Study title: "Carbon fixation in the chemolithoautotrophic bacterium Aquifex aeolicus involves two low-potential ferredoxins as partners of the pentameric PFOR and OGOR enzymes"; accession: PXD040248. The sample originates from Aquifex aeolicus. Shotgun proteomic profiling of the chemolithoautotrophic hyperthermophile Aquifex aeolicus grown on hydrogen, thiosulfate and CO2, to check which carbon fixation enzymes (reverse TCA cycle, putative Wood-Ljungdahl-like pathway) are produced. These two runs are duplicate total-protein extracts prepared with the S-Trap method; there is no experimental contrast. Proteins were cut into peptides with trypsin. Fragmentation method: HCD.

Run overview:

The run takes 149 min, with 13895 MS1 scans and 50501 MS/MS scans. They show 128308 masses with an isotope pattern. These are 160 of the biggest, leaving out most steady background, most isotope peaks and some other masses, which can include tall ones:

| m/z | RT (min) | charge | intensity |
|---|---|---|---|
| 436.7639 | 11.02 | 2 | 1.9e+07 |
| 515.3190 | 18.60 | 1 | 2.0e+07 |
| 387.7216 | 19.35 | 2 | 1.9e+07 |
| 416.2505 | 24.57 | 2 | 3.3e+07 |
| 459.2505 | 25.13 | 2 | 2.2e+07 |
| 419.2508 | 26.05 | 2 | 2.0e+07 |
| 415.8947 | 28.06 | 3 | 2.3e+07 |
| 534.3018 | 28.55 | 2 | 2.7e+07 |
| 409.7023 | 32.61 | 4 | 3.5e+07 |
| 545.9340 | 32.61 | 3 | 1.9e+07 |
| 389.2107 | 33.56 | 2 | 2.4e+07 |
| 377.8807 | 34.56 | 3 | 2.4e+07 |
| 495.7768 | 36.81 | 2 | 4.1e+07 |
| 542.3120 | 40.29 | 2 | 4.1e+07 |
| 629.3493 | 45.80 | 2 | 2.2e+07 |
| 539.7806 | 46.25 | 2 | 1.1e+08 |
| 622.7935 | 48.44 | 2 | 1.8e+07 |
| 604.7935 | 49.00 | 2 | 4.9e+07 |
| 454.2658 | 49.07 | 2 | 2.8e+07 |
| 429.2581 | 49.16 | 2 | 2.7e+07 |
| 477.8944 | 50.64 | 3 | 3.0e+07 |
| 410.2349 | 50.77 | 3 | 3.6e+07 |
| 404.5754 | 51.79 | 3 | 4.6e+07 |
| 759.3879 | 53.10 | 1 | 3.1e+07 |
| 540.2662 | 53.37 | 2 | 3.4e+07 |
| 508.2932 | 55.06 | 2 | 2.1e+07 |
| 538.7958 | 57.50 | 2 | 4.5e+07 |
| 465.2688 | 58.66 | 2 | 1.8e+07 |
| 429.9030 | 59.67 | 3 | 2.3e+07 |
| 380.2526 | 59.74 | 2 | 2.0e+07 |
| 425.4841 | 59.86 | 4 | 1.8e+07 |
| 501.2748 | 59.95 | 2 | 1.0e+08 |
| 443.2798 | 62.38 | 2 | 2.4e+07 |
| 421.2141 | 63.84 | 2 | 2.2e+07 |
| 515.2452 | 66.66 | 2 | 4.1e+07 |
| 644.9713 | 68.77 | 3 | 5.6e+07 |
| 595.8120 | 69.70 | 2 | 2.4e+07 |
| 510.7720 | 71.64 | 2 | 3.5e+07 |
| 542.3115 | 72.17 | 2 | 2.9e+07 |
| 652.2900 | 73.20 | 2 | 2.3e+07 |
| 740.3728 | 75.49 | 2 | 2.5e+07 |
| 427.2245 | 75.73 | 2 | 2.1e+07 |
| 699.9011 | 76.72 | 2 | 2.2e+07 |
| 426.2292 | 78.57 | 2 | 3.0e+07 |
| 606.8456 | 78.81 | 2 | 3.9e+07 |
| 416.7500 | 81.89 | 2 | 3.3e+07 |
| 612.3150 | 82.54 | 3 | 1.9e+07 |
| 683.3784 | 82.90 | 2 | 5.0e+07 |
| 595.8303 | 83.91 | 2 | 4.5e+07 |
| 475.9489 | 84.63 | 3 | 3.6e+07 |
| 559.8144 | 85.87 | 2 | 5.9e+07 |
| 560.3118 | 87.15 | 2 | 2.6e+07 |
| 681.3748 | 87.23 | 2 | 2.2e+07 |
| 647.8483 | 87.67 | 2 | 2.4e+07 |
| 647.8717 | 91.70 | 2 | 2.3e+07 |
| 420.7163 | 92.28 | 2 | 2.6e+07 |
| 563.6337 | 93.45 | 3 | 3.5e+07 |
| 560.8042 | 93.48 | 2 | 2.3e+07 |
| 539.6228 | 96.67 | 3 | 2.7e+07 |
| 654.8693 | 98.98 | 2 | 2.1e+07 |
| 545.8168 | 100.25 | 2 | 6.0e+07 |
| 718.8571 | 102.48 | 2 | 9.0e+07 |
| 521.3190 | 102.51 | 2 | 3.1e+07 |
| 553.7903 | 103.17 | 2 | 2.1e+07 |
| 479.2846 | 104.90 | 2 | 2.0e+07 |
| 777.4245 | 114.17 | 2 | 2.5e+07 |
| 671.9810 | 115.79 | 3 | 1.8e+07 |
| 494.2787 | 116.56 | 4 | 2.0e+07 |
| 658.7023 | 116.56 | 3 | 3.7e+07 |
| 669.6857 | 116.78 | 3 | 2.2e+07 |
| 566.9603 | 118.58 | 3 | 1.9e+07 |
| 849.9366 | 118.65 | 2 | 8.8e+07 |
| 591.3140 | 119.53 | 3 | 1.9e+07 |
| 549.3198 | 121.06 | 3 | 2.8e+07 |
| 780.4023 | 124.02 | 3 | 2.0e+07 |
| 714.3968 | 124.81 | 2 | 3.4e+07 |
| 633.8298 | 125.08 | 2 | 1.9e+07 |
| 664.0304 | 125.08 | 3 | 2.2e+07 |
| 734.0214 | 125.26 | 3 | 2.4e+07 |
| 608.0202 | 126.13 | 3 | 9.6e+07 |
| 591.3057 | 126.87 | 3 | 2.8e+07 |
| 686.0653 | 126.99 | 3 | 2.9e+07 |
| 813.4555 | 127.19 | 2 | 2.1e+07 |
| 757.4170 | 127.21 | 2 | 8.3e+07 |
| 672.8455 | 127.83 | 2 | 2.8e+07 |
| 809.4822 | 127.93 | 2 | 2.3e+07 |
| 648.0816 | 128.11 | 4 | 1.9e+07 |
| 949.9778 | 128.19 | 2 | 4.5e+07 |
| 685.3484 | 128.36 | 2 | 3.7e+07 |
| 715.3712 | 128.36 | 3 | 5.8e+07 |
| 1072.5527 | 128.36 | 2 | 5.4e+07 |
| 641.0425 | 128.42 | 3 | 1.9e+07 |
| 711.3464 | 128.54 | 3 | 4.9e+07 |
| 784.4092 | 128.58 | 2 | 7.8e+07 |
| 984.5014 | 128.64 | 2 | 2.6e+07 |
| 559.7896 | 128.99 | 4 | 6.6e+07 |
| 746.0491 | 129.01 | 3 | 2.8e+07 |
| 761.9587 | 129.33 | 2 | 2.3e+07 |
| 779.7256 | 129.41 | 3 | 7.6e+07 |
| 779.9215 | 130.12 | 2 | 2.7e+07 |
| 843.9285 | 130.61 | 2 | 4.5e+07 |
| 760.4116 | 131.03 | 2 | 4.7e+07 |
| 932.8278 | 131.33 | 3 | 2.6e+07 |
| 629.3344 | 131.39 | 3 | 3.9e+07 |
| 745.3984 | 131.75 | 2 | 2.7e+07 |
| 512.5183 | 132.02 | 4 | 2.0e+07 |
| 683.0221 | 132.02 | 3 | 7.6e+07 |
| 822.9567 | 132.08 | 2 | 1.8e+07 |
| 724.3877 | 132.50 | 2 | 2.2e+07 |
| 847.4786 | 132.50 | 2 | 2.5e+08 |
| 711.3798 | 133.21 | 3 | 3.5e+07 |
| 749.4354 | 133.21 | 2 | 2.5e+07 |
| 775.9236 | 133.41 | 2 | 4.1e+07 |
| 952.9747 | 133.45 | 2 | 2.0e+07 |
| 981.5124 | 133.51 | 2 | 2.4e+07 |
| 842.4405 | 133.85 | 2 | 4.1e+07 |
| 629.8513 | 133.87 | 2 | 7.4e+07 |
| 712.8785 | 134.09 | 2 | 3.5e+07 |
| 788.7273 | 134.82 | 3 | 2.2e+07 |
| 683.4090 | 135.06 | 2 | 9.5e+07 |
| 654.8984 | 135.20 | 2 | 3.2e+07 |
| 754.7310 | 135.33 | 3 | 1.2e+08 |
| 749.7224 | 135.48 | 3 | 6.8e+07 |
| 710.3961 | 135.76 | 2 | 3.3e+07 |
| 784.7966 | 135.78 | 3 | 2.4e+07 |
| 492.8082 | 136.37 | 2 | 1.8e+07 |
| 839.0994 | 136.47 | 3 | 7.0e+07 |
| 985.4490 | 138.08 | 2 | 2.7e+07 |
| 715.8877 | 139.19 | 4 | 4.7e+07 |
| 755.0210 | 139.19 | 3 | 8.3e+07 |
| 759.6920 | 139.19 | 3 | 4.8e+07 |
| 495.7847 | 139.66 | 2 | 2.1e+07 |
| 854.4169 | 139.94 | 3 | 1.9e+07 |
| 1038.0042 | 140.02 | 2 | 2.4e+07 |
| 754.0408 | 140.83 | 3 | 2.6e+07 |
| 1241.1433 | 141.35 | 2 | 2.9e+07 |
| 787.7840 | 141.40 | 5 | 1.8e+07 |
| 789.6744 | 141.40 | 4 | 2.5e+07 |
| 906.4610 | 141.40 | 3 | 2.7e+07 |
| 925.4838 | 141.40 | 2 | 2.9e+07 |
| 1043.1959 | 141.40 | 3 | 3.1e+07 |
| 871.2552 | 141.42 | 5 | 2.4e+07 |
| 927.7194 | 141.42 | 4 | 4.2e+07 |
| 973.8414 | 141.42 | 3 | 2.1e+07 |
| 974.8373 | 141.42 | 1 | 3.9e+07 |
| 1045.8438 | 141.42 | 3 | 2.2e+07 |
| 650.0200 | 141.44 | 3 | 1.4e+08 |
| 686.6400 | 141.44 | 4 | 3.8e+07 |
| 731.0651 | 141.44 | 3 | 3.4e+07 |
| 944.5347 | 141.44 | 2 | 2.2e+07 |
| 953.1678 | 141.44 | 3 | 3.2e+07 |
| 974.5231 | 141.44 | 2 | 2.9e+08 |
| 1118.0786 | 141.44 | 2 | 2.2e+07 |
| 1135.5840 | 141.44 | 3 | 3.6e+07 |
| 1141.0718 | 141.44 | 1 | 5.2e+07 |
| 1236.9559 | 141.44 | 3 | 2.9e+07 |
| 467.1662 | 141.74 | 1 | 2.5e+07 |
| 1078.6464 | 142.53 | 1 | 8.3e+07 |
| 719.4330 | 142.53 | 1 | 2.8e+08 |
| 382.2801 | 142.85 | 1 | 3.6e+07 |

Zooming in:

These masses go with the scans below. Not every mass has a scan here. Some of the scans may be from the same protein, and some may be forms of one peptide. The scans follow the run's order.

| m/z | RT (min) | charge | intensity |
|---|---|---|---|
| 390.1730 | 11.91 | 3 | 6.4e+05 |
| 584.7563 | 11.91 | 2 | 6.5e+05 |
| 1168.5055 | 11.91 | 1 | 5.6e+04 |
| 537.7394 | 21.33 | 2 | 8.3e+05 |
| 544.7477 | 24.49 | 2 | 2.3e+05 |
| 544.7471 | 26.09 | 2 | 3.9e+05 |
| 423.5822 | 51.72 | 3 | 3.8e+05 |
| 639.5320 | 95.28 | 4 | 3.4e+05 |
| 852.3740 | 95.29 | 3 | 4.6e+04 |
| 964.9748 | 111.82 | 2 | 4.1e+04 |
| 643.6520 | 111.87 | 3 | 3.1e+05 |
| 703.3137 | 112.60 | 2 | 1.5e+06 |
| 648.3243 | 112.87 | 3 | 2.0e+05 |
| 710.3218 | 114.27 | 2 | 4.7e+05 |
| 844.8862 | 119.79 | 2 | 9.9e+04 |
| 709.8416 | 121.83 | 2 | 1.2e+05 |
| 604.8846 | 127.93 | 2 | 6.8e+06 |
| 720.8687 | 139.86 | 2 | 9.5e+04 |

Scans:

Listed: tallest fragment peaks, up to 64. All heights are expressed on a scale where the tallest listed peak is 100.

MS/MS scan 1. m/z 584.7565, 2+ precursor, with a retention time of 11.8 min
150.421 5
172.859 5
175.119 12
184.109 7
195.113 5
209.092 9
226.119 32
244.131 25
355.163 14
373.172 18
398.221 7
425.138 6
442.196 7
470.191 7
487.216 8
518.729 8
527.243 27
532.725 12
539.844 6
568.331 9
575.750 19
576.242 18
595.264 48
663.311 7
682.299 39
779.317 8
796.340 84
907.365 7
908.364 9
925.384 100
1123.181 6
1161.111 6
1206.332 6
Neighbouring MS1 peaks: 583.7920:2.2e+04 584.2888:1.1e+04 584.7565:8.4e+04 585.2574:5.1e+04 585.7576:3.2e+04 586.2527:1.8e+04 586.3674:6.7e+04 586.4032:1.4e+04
Peptide candidates:
- DKENSPC(cam)YR	almost certain, 99%
Annotation:
150.421 5 ?
172.859 5 ?
175.119 12 y(1)
184.109 7 ?
195.113 5 ?
209.092 9 ?
226.119 32 b(2)-H2O
244.131 25 b(2)
355.163 14 b(3)-H2O
373.172 18 b(3)
398.221 7 ?
425.138 6 ?
442.196 7 ?
470.191 7 b(4)-NH3
487.216 8 b(4)
518.729 8 y(8)-NH3^2
527.243 27 y(8)^2
532.725 12 ?
539.844 6 ?
568.331 9 ?
575.750 19 p-H2O^2
576.242 18 p-NH3^2
595.264 48 y(4)
663.311 7 ?
682.299 39 y(5)
779.317 8 y(6)-NH3
796.340 84 y(6)
907.365 7 y(7)-H2O
908.364 9 y(7)-NH3
925.384 100 y(7)
1123.181 6 ?
1161.111 6 ?
1206.332 6 ?

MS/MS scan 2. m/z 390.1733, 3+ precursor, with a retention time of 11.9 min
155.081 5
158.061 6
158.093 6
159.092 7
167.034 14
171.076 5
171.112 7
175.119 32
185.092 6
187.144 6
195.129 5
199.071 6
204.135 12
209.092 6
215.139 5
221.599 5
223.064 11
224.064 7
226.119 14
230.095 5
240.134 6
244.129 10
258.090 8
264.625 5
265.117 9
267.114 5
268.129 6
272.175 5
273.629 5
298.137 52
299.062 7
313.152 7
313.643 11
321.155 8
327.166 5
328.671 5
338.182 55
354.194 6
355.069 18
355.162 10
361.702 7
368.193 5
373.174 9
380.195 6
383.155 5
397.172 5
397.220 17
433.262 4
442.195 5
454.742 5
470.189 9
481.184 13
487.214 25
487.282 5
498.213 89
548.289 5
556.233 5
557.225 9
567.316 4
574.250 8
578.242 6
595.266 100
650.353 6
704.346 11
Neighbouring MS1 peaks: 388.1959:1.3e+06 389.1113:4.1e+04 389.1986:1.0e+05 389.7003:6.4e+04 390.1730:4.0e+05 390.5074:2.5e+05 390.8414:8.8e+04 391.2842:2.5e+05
The same neutral mass as scan 1, at another charge and at about the same time. The peaks in common include scan 1's b(2), b(3), b(4), y(1) and y(4).
Peptide candidates:
- DKENSPC(cam)YR	almost certain, 99%
Annotation:
155.081 5 ?
158.061 6 ?
158.093 6 y(1)-NH3
159.092 7 ?
167.034 14 ?
171.076 5 ?
171.112 7 ?
175.119 32 y(1)
185.092 6 internal SP
187.144 6 ?
195.129 5 ?
199.071 6 ?
204.135 12 ?
209.092 6 ?
215.139 5 ?
221.599 5 ?
223.064 11 ?
224.064 7 ?
226.119 14 b(2)-H2O
230.095 5 internal PC(cam)-CO
240.134 6 ?
244.129 10 b(2)
258.090 8 internal PC(cam)
264.625 5 ?
265.117 9 ?
267.114 5 ?
268.129 6 ?
272.175 5 ?
273.629 5 ?
298.137 52 y(4)^2
299.062 7 ?
313.152 7 ?
313.643 11 ?
321.155 8 y(2)-NH3
327.166 5 ?
328.671 5 ?
338.182 55 y(2)
354.194 6 ?
355.069 18 ?
355.162 10 b(3)-H2O
361.702 7 ?
368.193 5 ?
373.174 9 b(3)
380.195 6 ?
383.155 5 ?
397.172 5 ?
397.220 17 ?
433.262 4 ?
442.195 5 ?
454.742 5 ?
470.189 9 b(4)-NH3
481.184 13 y(3)-NH3
487.214 25 b(4)
487.282 5 ?
498.213 89 y(3)
548.289 5 ?
556.233 5 b(5)-H2O
557.225 9 b(5)-NH3
567.316 4 ?
574.250 8 b(5)
578.242 6 y(4)-NH3
595.266 100 y(4)
650.353 6 ?
704.346 11 ?

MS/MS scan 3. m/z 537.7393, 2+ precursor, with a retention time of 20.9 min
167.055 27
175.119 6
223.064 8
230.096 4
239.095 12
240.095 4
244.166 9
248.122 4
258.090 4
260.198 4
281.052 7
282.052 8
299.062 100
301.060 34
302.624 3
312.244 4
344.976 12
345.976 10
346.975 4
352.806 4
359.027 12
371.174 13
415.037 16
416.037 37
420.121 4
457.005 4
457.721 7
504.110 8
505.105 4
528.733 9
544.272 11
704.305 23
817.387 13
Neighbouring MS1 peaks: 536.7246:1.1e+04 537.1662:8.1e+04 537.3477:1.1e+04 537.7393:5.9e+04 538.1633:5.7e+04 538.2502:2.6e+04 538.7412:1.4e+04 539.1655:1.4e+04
Peptide candidates:
- C(cam)PLC(cam)GENPK	almost certain, 99%
Annotation:
167.055 27 ?
175.119 6 ?
223.064 8 ?
230.096 4 a(2)
239.095 12 ?
240.095 4 ?
244.166 9 y(2)
248.122 4 ?
258.090 4 b(2)
260.198 4 ?
281.052 7 ?
282.052 8 ?
299.062 100 ?
301.060 34 ?
302.624 3 ?
312.244 4 ?
344.976 12 ?
345.976 10 ?
346.975 4 ?
352.806 4 ?
359.027 12 ?
371.174 13 b(3)
415.037 16 ?
416.037 37 ?
420.121 4 ?
457.005 4 ?
457.721 7 y(8)^2
504.110 8 ?
505.105 4 ?
528.733 9 p-H2O^2
544.272 11 y(5)
704.305 23 y(6)
817.387 13 y(7)

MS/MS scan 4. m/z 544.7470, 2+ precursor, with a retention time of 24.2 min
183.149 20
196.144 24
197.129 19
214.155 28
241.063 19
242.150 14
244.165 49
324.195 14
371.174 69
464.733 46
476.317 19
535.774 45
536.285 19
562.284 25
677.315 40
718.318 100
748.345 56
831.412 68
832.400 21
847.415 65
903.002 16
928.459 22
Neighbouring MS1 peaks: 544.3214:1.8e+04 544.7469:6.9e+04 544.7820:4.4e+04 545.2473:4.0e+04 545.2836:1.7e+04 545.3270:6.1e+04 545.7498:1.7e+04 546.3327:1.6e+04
Against scan 3, this peptide measures about 14.02 Da heavier. Shared peaks include scan 3's b(3) and y(2). Shifted by that mass, divided by the ion's charge: scan 3's y(6) to 718.318, y(7) to 831.412, y(8)^2 to 464.733.
Peptide candidates:
- C(cam)PLC(cam)GE(me)NPK	highly likely, 85%
Annotation:
183.149 20 ?
196.144 24 ?
197.129 19 ?
214.155 28 ?
241.063 19 ?
242.150 14 ?
244.165 49 y(2)
324.195 14 ?
371.174 69 b(3)
464.733 46 y(8)^2
476.317 19 ?
535.774 45 ?
536.285 19 ?
562.284 25 ?
677.315 40 ?
718.318 100 y(6)
748.345 56 ?
831.412 68 y(7)
832.400 21 ?
847.415 65 ?
903.002 16 ?
928.459 22 y(8)

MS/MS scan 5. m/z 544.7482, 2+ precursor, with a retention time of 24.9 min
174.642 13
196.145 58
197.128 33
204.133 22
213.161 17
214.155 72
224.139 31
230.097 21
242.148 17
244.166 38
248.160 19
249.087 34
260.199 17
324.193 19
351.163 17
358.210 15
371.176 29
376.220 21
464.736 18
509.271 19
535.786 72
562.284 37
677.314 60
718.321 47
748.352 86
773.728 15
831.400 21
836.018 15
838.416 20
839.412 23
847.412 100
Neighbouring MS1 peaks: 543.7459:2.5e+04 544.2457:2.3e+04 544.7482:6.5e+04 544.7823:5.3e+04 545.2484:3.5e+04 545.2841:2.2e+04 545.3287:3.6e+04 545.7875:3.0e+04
Against scan 3, this peptide measures about 14.02 Da heavier. The peaks in common include that scan's b(3) and y(2). Moved by the same mass, divided by the ion's charge: that scan's y(6) to 718.321, y(7) to 831.400, y(8)^2 to 464.736.
Peptide candidates:
- C(cam)PLC(pam)GENPK	more likely than not, 70%
Annotation:
174.642 13 ?
196.145 58 ?
197.128 33 ?
204.133 22 ?
213.161 17 ?
214.155 72 ?
224.139 31 ?
230.097 21 a(2)
242.148 17 ?
244.166 38 y(2)
248.160 19 ?
249.087 34 ?
260.199 17 ?
324.193 19 ?
351.163 17 ?
358.210 15 y(3)
371.176 29 b(3)
376.220 21 ?
464.736 18 y(8)^2
509.271 19 ?
535.786 72 ?
562.284 37 ?
677.314 60 ?
718.321 47 y(6)
748.352 86 ?
773.728 15 ?
831.400 21 y(7)
836.018 15 ?
838.416 20 ?
839.412 23 ?
847.412 100 ?

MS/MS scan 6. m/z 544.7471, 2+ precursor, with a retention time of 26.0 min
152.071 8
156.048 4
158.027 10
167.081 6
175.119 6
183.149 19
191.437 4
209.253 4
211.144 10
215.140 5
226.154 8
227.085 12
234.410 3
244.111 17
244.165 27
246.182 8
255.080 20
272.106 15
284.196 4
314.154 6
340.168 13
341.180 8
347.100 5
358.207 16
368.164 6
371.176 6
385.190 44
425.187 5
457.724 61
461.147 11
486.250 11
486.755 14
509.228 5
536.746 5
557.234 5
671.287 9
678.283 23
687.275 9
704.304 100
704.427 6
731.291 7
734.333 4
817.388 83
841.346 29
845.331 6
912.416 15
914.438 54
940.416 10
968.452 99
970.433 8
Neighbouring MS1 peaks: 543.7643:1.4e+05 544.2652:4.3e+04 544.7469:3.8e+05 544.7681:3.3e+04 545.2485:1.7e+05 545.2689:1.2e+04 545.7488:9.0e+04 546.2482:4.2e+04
Against scan 3, the neutral mass is about 14.02 Da heavier. Recurring here: that scan's y(2), y(6), y(7) and y(8)^2. Shifted by that mass: scan 3's b(2) to 272.106, b(3) to 385.190.
Peptide candidates:
- C(pam)PLC(cam)GENPK	highly likely, 90%
Annotation:
152.071 8 ?
156.048 4 ?
158.027 10 ?
167.081 6 ?
175.119 6 ?
183.149 19 internal PL-CO
191.437 4 ?
209.253 4 ?
211.144 10 internal PL
215.140 5 ?
226.154 8 y(2)-H2O
227.085 12 ?
234.410 3 ?
244.111 17 a(2)
244.165 27 y(2)
246.182 8 ?
255.080 20 ?
272.106 15 b(2)
284.196 4 ?
314.154 6 ?
340.168 13 ?
341.180 8 y(3)-NH3
347.100 5 internal C(cam)GE
358.207 16 y(3)
368.164 6 ?
371.176 6 internal PLC(cam)
385.190 44 b(3)
425.187 5 ?
457.724 61 y(8)^2
461.147 11 internal C(cam)GEN
486.250 11 ?
486.755 14 ?
509.228 5 ?
536.746 5 ?
557.234 5 ?
671.287 9 internal PLC(cam)GEN
678.283 23 ?
687.275 9 y(6)-NH3
704.304 100 y(6)
704.427 6 ?
731.291 7 b(6)
734.333 4 ?
817.388 83 y(7)
841.346 29 ?
845.331 6 b(7)
912.416 15 ?
914.438 54 y(8)
940.416 10 ?
968.452 99 ?
970.433 8 ?

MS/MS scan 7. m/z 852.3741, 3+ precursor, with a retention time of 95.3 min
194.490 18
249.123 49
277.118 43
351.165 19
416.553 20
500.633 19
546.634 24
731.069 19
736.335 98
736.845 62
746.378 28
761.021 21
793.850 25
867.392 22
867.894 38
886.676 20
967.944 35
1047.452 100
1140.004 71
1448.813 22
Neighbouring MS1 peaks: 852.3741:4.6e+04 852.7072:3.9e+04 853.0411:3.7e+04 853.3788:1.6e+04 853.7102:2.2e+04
Peptide candidates:
- FEGQC(cam)TVFDFRDKENSPC(cam)YR	highly likely, 90%
Annotation:
194.490 18 ?
249.123 49 a(2)
277.118 43 b(2)
351.165 19 ?
416.553 20 ?
500.633 19 ?
546.634 24 ?
731.069 19 ?
736.335 98 y(11)^2
736.845 62 ?
746.378 28 ?
761.021 21 ?
793.850 25 y(12)^2
867.392 22 y(13)^2
867.894 38 y(13)^2 M+1
886.676 20 ?
967.944 35 ?
1047.452 100 y(16)^2
1140.004 71 y(18)^2
1448.813 22 ?

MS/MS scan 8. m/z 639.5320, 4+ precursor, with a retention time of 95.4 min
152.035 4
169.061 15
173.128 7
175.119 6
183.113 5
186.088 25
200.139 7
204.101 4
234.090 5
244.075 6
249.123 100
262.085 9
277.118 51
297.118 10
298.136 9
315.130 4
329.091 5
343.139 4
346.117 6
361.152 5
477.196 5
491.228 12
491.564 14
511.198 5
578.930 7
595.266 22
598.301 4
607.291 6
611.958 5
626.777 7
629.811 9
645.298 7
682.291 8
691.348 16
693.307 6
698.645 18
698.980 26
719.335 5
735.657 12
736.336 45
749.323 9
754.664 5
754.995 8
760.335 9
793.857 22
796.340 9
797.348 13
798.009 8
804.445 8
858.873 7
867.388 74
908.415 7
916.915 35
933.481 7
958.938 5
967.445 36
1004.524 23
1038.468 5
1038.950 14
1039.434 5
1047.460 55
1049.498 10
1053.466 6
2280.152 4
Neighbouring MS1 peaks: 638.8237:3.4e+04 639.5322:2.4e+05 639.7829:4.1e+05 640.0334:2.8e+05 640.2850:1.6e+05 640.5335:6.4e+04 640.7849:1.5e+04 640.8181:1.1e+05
The same neutral mass as scan 7, at another charge and at about the same time. Recurring here: that scan's b(2), y(11)^2, y(12)^2, y(13)^2 and y(16)^2.
Peptide candidates:
- FEGQC(cam)TVFDFRDKENSPC(cam)YR	almost certain, 99%
Annotation:
152.035 4 ?
169.061 15 ?
173.128 7 ?
175.119 6 y(1)
183.113 5 ?
186.088 25 internal GQ
200.139 7 ?
204.101 4 ?
234.090 5 internal C(cam)T-CO
244.075 6 internal C(cam)T-H2O
249.123 100 a(2)
262.085 9 internal C(cam)T
277.118 51 b(2)
297.118 10 internal EGQ-H2O
298.136 9 y(4)^2
315.130 4 internal EGQ
329.091 5 ?
343.139 4 ?
346.117 6 internal GQC(cam)
361.152 5 internal C(cam)TV
477.196 5 ?
491.228 12 y(11)^3
491.564 14 y(11)^3 M+1
511.198 5 ?
578.930 7 ?
595.266 22 y(4)
598.301 4 ?
607.291 6 ?
611.958 5 ?
626.777 7 ?
629.811 9 ?
645.298 7 y(15)^3
682.291 8 y(5)
691.348 16 ?
693.307 6 ?
698.645 18 y(16)^3
698.980 26 y(16)^3 M+1
719.335 5 ?
735.657 12 ?
736.336 45 y(11)^2
749.323 9 ?
754.664 5 ?
754.995 8 ?
760.335 9 y(18)^3
793.857 22 y(12)^2
796.340 9 y(6)
797.348 13 ?
798.009 8 ?
804.445 8 ?
858.873 7 y(13)-NH3^2
867.388 74 y(13)^2
908.415 7 y(14)-NH3^2
916.915 35 y(14)^2
933.481 7 ?
958.938 5 y(15)-NH3^2
967.445 36 y(15)^2
1004.524 23 ?
1038.468 5 y(16)-H2O^2
1038.950 14 y(16)-NH3^2
1039.434 5 ?
1047.460 55 y(16)^2
1049.498 10 ?
1053.466 6 y(8)
2280.152 4 ?

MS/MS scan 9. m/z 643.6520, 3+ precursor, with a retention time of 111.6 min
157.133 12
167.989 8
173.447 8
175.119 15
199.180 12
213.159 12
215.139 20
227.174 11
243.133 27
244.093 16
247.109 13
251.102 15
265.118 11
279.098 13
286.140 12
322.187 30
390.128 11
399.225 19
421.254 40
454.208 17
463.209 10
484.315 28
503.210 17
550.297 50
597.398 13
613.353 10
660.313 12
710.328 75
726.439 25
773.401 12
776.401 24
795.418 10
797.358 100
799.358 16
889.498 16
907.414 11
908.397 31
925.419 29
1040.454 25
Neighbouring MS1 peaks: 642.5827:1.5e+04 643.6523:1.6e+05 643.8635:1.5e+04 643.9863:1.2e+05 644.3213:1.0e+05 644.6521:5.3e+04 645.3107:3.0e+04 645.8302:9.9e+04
Peptide candidates:
- IKELIEYDQSC(cam)EVRF	almost certain, 99%
Annotation:
157.133 12 ?
167.989 8 ?
173.447 8 ?
175.119 15 ?
199.180 12 internal LI-CO
213.159 12 ?
215.139 20 internal EL-CO
227.174 11 internal LI
243.133 27 internal EL
244.093 16 internal DQ
247.109 13 ?
251.102 15 internal YD-CO
265.118 11 ?
279.098 13 internal YD
286.140 12 ?
322.187 30 y(2)
390.128 11 ?
399.225 19 ?
421.254 40 y(3)
454.208 17 y(7)-H2O^2
463.209 10 y(7)^2
484.315 28 b(4)
503.210 17 ?
550.297 50 y(4)
597.398 13 b(5)
613.353 10 ?
660.313 12 ?
710.328 75 y(5)
726.439 25 b(6)
773.401 12 ?
776.401 24 ?
795.418 10 ?
797.358 100 y(6)
799.358 16 ?
889.498 16 b(7)
907.414 11 y(7)-H2O
908.397 31 y(7)-NH3
925.419 29 y(7)
1040.454 25 y(8)

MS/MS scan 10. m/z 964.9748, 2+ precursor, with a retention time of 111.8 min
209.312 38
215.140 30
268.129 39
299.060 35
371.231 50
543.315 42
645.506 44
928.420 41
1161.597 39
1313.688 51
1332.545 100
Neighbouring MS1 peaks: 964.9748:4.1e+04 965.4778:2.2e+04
Peptide candidates:
- IKELIEYDQSC(cam)EVRF	about even, 60%
Annotation:
209.312 38 ?
215.140 30 ?
268.129 39 ?
299.060 35 ?
371.231 50 b(3)
543.315 42 ?
645.506 44 ?
928.420 41 ?
1161.597 39 ?
1313.688 51 ?
1332.545 100 y(10)

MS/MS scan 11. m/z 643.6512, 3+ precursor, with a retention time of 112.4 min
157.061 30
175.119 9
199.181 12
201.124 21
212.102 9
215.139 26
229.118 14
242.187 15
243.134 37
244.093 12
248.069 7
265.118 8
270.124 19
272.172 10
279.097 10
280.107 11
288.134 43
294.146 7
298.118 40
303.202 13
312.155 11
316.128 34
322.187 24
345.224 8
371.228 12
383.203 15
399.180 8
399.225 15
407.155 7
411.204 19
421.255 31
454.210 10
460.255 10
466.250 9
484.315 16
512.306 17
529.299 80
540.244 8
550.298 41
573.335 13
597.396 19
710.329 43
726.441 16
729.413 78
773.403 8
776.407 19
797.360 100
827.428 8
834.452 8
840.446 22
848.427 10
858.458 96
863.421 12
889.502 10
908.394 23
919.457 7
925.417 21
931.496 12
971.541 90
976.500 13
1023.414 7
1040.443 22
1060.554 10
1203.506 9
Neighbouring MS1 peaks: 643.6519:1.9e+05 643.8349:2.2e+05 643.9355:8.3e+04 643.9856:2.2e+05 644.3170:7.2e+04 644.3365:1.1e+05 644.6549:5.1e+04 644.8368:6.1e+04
Same precursor as scan 9. Shared peaks include scan 9's b(7), y(2), y(3), y(4), y(5), y(6), y(7) and y(8).
Peptide candidates:
- IKELIEYDQSC(cam)EVRF	almost certain, 99%
Annotation:
157.061 30 ?
175.119 9 ?
199.181 12 ?
201.124 21 ?
212.102 9 ?
215.139 26 ?
229.118 14 ?
242.187 15 b(2)
243.134 37 ?
244.093 12 ?
248.069 7 ?
265.118 8 ?
270.124 19 ?
272.172 10 ?
279.097 10 ?
280.107 11 ?
288.134 43 ?
294.146 7 ?
298.118 40 ?
303.202 13 ?
312.155 11 ?
316.128 34 ?
322.187 24 y(2)
345.224 8 ?
371.228 12 b(3)
383.203 15 ?
399.180 8 y(6)^2
399.225 15 ?
407.155 7 internal YDQ
411.204 19 ?
421.255 31 y(3)
454.210 10 y(7)-H2O^2
460.255 10 ?
466.250 9 ?
484.315 16 b(4)
512.306 17 ?
529.299 80 ?
540.244 8 ?
550.298 41 y(4)
573.335 13 ?
597.396 19 b(5)
710.329 43 y(5)
726.441 16 b(6)
729.413 78 ?
773.403 8 ?
776.407 19 ?
797.360 100 y(6)
827.428 8 ?
834.452 8 ?
840.446 22 ?
848.427 10 ?
858.458 96 ?
863.421 12 ?
889.502 10 b(7)
908.394 23 y(7)-NH3
919.457 7 ?
925.417 21 y(7)
931.496 12 ?
971.541 90 ?
976.500 13 ?
1023.414 7 y(8)-NH3
1040.443 22 y(8)
1060.554 10 ?
1203.506 9 y(9)

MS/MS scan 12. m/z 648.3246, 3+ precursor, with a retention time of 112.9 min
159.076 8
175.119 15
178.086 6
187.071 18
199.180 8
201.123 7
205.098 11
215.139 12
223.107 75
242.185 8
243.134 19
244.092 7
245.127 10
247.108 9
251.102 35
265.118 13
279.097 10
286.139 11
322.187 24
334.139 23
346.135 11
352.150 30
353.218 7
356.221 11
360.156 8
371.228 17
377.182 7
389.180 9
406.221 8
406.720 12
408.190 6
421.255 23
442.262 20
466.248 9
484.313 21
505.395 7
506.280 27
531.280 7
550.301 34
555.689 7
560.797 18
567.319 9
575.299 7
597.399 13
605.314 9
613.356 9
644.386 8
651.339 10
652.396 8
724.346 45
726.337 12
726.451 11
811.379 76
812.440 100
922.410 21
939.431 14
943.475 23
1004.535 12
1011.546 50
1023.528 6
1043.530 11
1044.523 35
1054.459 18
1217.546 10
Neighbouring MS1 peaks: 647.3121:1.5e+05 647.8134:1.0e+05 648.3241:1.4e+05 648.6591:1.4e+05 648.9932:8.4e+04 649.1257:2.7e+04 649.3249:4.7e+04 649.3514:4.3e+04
Relative to scan 9, this peptide measures about 14.02 Da heavier. Shared peaks include that scan's b(4), b(5), b(6), y(2), y(3) and y(4). Shifted by that mass: that scan's y(5) to 724.346, y(6) to 811.379, y(7) to 939.431, y(8) to 1054.459.
Peptide candidates:
- IKELIEYDQSC(pam)EVRF	highly likely, 90%
Annotation:
159.076 8 ?
175.119 15 ?
178.086 6 ?
187.071 18 ?
199.180 8 ?
201.123 7 ?
205.098 11 ?
215.139 12 ?
223.107 75 ?
242.185 8 b(2)
243.134 19 ?
244.092 7 ?
245.127 10 ?
247.108 9 ?
251.102 35 ?
265.118 13 ?
279.097 10 ?
286.139 11 ?
322.187 24 y(2)
334.139 23 ?
346.135 11 ?
352.150 30 ?
353.218 7 b(3)-H2O
356.221 11 internal ELI
360.156 8 ?
371.228 17 b(3)
377.182 7 ?
389.180 9 ?
406.221 8 ?
406.720 12 ?
408.190 6 ?
421.255 23 y(3)
442.262 20 ?
466.248 9 ?
484.313 21 b(4)
505.395 7 ?
506.280 27 ?
531.280 7 ?
550.301 34 y(4)
555.689 7 ?
560.797 18 ?
567.319 9 ?
575.299 7 ?
597.399 13 b(5)
605.314 9 ?
613.356 9 ?
644.386 8 ?
651.339 10 ?
652.396 8 ?
724.346 45 y(5)
726.337 12 ?
726.451 11 b(6)
811.379 76 y(6)
812.440 100 ?
922.410 21 y(7)-NH3
939.431 14 y(7)
943.475 23 ?
1004.535 12 b(8)
1011.546 50 ?
1023.528 6 ?
1043.530 11 ?
1044.523 35 ?
1054.459 18 y(8)
1217.546 10 y(9)

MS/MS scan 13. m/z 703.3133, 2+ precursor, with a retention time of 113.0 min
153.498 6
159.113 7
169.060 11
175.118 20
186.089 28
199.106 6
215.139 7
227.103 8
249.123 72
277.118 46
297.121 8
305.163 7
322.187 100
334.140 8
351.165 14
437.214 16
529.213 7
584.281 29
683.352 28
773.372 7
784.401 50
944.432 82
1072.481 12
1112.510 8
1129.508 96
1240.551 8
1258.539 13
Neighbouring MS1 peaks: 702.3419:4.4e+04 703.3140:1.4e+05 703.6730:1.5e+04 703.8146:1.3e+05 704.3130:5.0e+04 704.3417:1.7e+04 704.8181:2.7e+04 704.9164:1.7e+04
Peptide candidates:
- FEGQC(cam)TVFDFR	almost certain, 99%
Annotation:
153.498 6 ?
159.113 7 ?
169.060 11 ?
175.118 20 y(1)
186.089 28 internal GQ
199.106 6 ?
215.139 7 ?
227.103 8 ?
249.123 72 a(2)
277.118 46 b(2)
297.121 8 ?
305.163 7 y(2)-NH3
322.187 100 y(2)
334.140 8 b(3)
351.165 14 ?
437.214 16 y(3)
529.213 7 ?
584.281 29 y(4)
683.352 28 y(5)
773.372 7 ?
784.401 50 y(6)
944.432 82 y(7)
1072.481 12 y(8)
1112.510 8 ?
1129.508 96 y(9)
1240.551 8 y(10)-H2O
1258.539 13 y(10)

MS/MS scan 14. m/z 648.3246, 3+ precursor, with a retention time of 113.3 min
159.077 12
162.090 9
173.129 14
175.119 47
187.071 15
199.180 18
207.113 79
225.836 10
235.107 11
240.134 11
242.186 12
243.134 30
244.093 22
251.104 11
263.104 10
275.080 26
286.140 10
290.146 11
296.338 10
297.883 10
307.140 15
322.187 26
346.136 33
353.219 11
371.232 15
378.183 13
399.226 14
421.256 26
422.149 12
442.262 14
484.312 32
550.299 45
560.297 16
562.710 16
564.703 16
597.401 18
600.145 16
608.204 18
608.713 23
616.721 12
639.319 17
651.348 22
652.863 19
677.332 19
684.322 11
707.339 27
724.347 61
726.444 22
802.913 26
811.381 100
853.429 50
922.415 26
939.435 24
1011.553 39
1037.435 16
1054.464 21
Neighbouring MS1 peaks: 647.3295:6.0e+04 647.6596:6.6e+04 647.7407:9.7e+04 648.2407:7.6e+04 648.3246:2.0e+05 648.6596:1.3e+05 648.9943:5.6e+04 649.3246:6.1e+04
The same precursor as scan 12 and at about the same time. The peaks in common include scan 12's b(6), y(2), y(3), y(4), y(5), y(6), y(7) and y(8).
Peptide candidates:
- IKELIEYDQSC(pam)EVRF	highly likely, 90%
Annotation:
159.077 12 ?
162.090 9 ?
173.129 14 ?
175.119 47 ?
187.071 15 ?
199.180 18 ?
207.113 79 ?
225.836 10 ?
235.107 11 ?
240.134 11 ?
242.186 12 b(2)
243.134 30 ?
244.093 22 ?
251.104 11 ?
263.104 10 ?
275.080 26 ?
286.140 10 ?
290.146 11 ?
296.338 10 ?
297.883 10 ?
307.140 15 ?
322.187 26 y(2)
346.136 33 ?
353.219 11 b(3)-H2O
371.232 15 b(3)
378.183 13 ?
399.226 14 ?
421.256 26 y(3)
422.149 12 ?
442.262 14 ?
484.312 32 b(4)
550.299 45 y(4)
560.297 16 ?
562.710 16 ?
564.703 16 ?
597.401 18 b(5)
600.145 16 ?
608.204 18 ?
608.713 23 ?
616.721 12 ?
639.319 17 ?
651.348 22 ?
652.863 19 ?
677.332 19 ?
684.322 11 ?
707.339 27 ?
724.347 61 y(5)
726.444 22 b(6)
802.913 26 ?
811.381 100 y(6)
853.429 50 ?
922.415 26 y(7)-NH3
939.435 24 y(7)
1011.553 39 ?
1037.435 16 y(8)-NH3
1054.464 21 y(8)

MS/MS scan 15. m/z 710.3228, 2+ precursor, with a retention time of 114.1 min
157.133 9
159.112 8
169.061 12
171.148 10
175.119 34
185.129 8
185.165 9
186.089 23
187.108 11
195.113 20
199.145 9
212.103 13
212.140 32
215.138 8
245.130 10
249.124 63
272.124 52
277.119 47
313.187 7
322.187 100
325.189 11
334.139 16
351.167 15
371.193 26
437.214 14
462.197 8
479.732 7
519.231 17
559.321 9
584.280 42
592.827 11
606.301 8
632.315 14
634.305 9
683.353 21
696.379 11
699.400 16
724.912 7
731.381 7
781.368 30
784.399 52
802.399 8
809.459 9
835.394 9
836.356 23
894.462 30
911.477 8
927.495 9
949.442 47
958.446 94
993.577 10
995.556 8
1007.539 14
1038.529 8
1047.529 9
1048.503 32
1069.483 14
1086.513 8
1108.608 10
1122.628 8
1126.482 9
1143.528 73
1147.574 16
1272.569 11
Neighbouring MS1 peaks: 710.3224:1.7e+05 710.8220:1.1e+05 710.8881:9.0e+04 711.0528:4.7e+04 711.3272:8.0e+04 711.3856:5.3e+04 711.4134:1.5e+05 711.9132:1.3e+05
Compared with scan 13, the neutral mass is about 14.02 Da heavier. Shared peaks include that scan's b(2), b(3), y(1), y(2), y(3), y(4), y(5) and y(6). Shifted by that mass: that scan's y(7) to 958.446, y(8) to 1086.513, y(9) to 1143.528, y(10) to 1272.569.
Peptide candidates:
- FEGQC(pam)TVFDFR	highly likely, 90%
Annotation:
157.133 9 ?
159.112 8 ?
169.061 12 ?
171.148 10 ?
175.119 34 y(1)
185.129 8 ?
185.165 9 ?
186.089 23 internal GQ
187.108 11 ?
195.113 20 ?
199.145 9 ?
212.103 13 ?
212.140 32 ?
215.138 8 ?
245.130 10 ?
249.124 63 a(2)
272.124 52 ?
277.119 47 b(2)
313.187 7 ?
322.187 100 y(2)
325.189 11 ?
334.139 16 b(3)
351.167 15 ?
371.193 26 ?
437.214 14 y(3)
462.197 8 b(4)
479.732 7 y(7)^2
519.231 17 ?
559.321 9 ?
584.280 42 y(4)
592.827 11 ?
606.301 8 ?
632.315 14 ?
634.305 9 ?
683.353 21 y(5)
696.379 11 ?
699.400 16 ?
724.912 7 ?
731.381 7 ?
781.368 30 ?
784.399 52 y(6)
802.399 8 ?
809.459 9 ?
835.394 9 ?
836.356 23 b(7)
894.462 30 ?
911.477 8 ?
927.495 9 ?
949.442 47 ?
958.446 94 y(7)
993.577 10 ?
995.556 8 ?
1007.539 14 ?
1038.529 8 ?
1047.529 9 ?
1048.503 32 ?
1069.483 14 y(8)-NH3
1086.513 8 y(8)
1108.608 10 ?
1122.628 8 ?
1126.482 9 y(9)-NH3
1143.528 73 y(9)
1147.574 16 ?
1272.569 11 y(10)

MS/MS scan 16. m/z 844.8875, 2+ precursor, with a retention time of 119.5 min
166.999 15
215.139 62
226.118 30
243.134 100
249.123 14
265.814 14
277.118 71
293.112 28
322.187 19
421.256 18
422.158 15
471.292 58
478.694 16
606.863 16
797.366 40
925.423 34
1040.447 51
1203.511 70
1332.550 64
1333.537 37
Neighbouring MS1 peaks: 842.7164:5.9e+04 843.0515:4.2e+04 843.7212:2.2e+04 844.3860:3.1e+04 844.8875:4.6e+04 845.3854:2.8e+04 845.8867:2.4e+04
Peptide candidates:
- ELIEYDQSC(cam)EVRF picked at isotope +1	almost certain, 99%
Annotation:
166.999 15 ?
215.139 62 a(2)
226.118 30 ?
243.134 100 b(2)
249.123 14 ?
265.814 14 ?
277.118 71 ?
293.112 28 internal EY
322.187 19 y(2)
421.256 18 y(3)
422.158 15 ?
471.292 58 ?
478.694 16 ?
606.863 16 ?
797.366 40 y(6)
925.423 34 y(7)
1040.447 51 y(8)
1203.511 70 y(9)
1332.550 64 y(10)
1333.537 37 ?

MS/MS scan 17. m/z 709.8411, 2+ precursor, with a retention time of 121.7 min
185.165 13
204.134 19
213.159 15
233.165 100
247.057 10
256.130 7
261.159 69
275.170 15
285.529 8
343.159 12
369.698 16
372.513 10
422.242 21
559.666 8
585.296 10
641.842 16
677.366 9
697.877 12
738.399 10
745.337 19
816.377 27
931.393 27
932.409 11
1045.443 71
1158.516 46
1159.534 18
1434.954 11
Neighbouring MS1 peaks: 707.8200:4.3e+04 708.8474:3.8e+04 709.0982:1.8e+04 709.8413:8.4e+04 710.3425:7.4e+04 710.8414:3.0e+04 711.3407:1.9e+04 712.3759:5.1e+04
Peptide candidates:
- FLINDAC(cam)YFAGK	almost certain, 99%
Annotation:
185.165 13 ?
204.134 19 y(2)
213.159 15 ?
233.165 100 a(2)
247.057 10 ?
256.130 7 ?
261.159 69 b(2)
275.170 15 y(3)
285.529 8 ?
343.159 12 internal IND
369.698 16 ?
372.513 10 ?
422.242 21 y(4)
559.666 8 ?
585.296 10 y(5)
641.842 16 ?
677.366 9 ?
697.877 12 ?
738.399 10 ?
745.337 19 y(6)
816.377 27 y(7)
931.393 27 y(8)
932.409 11 ?
1045.443 71 y(9)
1158.516 46 y(10)
1159.534 18 ?
1434.954 11 ?

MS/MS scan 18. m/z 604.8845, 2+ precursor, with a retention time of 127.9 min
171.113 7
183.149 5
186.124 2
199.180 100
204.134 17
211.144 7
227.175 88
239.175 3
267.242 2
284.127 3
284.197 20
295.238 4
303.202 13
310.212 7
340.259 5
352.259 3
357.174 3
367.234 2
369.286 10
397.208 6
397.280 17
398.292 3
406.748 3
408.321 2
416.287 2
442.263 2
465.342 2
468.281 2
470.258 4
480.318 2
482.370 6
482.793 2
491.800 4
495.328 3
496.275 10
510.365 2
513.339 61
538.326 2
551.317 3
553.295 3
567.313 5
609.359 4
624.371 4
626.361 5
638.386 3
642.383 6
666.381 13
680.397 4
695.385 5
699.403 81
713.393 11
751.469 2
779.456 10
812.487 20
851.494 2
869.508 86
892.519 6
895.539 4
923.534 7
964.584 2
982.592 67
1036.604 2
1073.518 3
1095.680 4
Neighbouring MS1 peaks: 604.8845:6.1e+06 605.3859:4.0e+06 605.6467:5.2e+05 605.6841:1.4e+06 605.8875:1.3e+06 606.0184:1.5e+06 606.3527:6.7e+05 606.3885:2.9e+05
Peptide candidates:
- LLLGIGEPLVGK	almost certain, 99%
Annotation:
171.113 7 internal LG
183.149 5 internal PL-CO
186.124 2 y(2)-H2O
199.180 100 a(2)
204.134 17 y(2)
211.144 7 internal PL
227.175 88 b(2)
239.175 3 ?
267.242 2 ?
284.127 3 internal GEP
284.197 20 internal LLG
295.238 4 ?
303.202 13 y(3)
310.212 7 internal PLV
340.259 5 b(3)
352.259 3 ?
357.174 3 ?
367.234 2 internal PLVG
369.286 10 a(4)
397.208 6 internal IGEP
397.280 17 b(4)
398.292 3 ?
406.748 3 y(8)^2
408.321 2 ?
416.287 2 y(4)
442.263 2 ?
465.342 2 ?
468.281 2 ?
470.258 4 ?
480.318 2 ?
482.370 6 a(5)
482.793 2 y(10)-H2O^2
491.800 4 y(10)^2
495.328 3 ?
496.275 10 ?
510.365 2 b(5)
513.339 61 y(5)
538.326 2 ?
551.317 3 ?
553.295 3 ?
567.313 5 ?
609.359 4 ?
624.371 4 y(6)-H2O
626.361 5 ?
638.386 3 ?
642.383 6 y(6)
666.381 13 ?
680.397 4 ?
695.385 5 ?
699.403 81 y(7)
713.393 11 ?
751.469 2 ?
779.456 10 ?
812.487 20 y(8)
851.494 2 y(9)-H2O
869.508 86 y(9)
892.519 6 ?
895.539 4 ?
923.534 7 ?
964.584 2 y(10)-H2O
982.592 67 y(10)
1036.604 2 ?
1073.518 3 ?
1095.680 4 y(11)
Probable co-eluting peptide: RLQIDSPILLDYQLK, charge 3, m/z 605.68; its peaks: y(4) 551.317, b(5) 626.361, b(6) 713.393, y(7) 892.519, b(8) 923.534

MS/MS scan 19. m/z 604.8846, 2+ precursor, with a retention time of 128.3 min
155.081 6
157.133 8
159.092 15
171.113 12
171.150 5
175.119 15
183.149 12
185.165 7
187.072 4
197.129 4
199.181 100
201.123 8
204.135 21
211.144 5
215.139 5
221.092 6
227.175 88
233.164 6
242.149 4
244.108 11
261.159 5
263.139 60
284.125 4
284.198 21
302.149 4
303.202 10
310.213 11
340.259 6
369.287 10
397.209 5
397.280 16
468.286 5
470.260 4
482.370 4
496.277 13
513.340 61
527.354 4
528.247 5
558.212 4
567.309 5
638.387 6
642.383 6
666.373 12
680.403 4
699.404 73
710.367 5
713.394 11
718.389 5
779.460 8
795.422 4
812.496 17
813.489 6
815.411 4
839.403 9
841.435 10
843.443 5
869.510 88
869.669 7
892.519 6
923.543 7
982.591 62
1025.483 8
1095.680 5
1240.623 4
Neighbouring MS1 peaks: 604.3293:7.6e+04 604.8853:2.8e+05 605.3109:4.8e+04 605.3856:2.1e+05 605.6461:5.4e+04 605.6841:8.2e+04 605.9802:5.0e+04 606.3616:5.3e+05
Same precursor as scan 18 and at about the same time. The peaks in common include scan 18's y(2), y(3), y(5), y(6), y(7), y(9), y(10) and y(11).
Peptide candidates:
- LLLGIGEPLVGK	almost certain, 99%
Annotation:
155.081 6 ?
157.133 8 ?
159.092 15 ?
171.113 12 internal LG
171.150 5 ?
175.119 15 ?
183.149 12 internal PL-CO
185.165 7 ?
187.072 4 internal GE
197.129 4 ?
199.181 100 a(2)
201.123 8 ?
204.135 21 y(2)
211.144 5 internal PL
215.139 5 ?
221.092 6 ?
227.175 88 b(2)
233.164 6 ?
242.149 4 ?
244.108 11 ?
261.159 5 ?
263.139 60 ?
284.125 4 internal GEP
284.198 21 internal LLG
302.149 4 ?
303.202 10 y(3)
310.213 11 internal PLV
340.259 6 b(3)
369.287 10 a(4)
397.209 5 internal IGEP
397.280 16 b(4)
468.286 5 ?
470.260 4 ?
482.370 4 ?
496.277 13 ?
513.340 61 y(5)
527.354 4 ?
528.247 5 ?
558.212 4 ?
567.309 5 ?
638.387 6 ?
642.383 6 y(6)
666.373 12 ?
680.403 4 ?
699.404 73 y(7)
710.367 5 ?
713.394 11 ?
718.389 5 ?
779.460 8 ?
795.422 4 ?
812.496 17 ?
813.489 6 ?
815.411 4 ?
839.403 9 ?
841.435 10 ?
843.443 5 ?
869.510 88 y(9)
869.669 7 ?
892.519 6 ?
923.543 7 ?
982.591 62 y(10)
1025.483 8 ?
1095.680 5 y(11)
1240.623 4 ?

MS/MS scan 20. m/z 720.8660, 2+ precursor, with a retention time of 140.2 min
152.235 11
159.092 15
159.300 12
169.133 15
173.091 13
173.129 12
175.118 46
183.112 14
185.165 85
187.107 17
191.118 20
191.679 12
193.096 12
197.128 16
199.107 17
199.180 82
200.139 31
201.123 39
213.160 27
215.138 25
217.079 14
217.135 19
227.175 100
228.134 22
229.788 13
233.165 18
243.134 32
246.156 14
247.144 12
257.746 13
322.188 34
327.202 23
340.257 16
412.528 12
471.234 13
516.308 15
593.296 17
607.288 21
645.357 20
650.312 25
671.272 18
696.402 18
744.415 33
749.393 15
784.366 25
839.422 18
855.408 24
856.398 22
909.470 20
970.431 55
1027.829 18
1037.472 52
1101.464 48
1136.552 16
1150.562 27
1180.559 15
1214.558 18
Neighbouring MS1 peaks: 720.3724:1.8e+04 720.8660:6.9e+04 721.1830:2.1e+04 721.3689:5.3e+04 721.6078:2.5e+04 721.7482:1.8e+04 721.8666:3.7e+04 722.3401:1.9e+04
Peptide candidates:
- LLIMDALSM(ox)DFR	almost certain, 99%
Annotation:
152.235 11 ?
159.092 15 ?
159.300 12 ?
169.133 15 ?
173.091 13 ?
173.129 12 ?
175.118 46 y(1)
183.112 14 ?
185.165 85 ?
187.107 17 ?
191.118 20 ?
191.679 12 ?
193.096 12 ?
197.128 16 ?
199.107 17 ?
199.180 82 a(2)
200.139 31 ?
201.123 39 ?
213.160 27 ?
215.138 25 ?
217.079 14 ?
217.135 19 ?
227.175 100 b(2)
228.134 22 ?
229.788 13 ?
233.165 18 ?
243.134 32 ?
246.156 14 ?
247.144 12 ?
257.746 13 ?
322.188 34 y(2)
327.202 23 ?
340.257 16 b(3)
412.528 12 ?
471.234 13 ?
516.308 15 ?
593.296 17 ?
607.288 21 ?
645.357 20 ?
650.312 25 ?
671.272 18 y(5)
696.402 18 ?
744.415 33 ?
749.393 15 ?
784.366 25 y(6)
839.422 18 ?
855.408 24 y(7)
856.398 22 ?
909.470 20 ?
970.431 55 y(8)
1027.829 18 ?
1037.472 52 y(9)-CH4SO
1101.464 48 y(9)
1136.552 16 ?
1150.562 27 y(10)-CH4SO
1180.559 15 ?
1214.558 18 y(10)

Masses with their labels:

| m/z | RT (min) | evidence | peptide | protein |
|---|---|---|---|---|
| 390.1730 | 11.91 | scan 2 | DKENSPC(cam)YR | moeB |
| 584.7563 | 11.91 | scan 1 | DKENSPC(cam)YR | moeB |
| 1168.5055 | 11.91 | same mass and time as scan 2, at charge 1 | DKENSPC(cam)YR | moeB |
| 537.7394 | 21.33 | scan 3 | C(cam)PLC(cam)GENPK | moeB |
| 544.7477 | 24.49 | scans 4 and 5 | C(cam)PLC(cam)GE(me)NPK | moeB |
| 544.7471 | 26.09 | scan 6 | C(pam)PLC(cam)GENPK | moeB |
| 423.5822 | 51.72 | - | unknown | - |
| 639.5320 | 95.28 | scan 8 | FEGQC(cam)TVFDFRDKENSPC(cam)YR | moeB |
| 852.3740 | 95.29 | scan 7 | FEGQC(cam)TVFDFRDKENSPC(cam)YR | moeB |
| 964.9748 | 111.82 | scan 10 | IKELIEYDQSC(cam)EVRF (uncertain) | moeB, if the peptide is right |
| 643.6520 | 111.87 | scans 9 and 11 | IKELIEYDQSC(cam)EVRF | moeB |
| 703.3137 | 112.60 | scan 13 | FEGQC(cam)TVFDFR | moeB |
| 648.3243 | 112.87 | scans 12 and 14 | IKELIEYDQSC(pam)EVRF | moeB |
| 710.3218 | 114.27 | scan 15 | FEGQC(pam)TVFDFR | moeB |
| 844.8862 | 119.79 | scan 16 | ELIEYDQSC(cam)EVRF picked at isotope +1 | moeB |
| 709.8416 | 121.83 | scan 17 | FLINDAC(cam)YFAGK | moeB |
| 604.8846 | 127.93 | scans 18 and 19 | LLLGIGEPLVGK | moeB |
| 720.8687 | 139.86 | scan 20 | LLIMDALSM(ox)DFR | moeB |

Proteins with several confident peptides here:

- Scans 1, 2, 3, 4, 6, 7, 8, 9, 11, 12, 13, 14, 15, 16, 17, 18, 19 and 20: 9 peptides of Molybdopterin-synthase adenylyltransferase (moeB, O67348). These scans cover residues 136-147, 157-176, 215-238 and 248-271 of its 271 residues. Scans 5 and 10 may belong here too.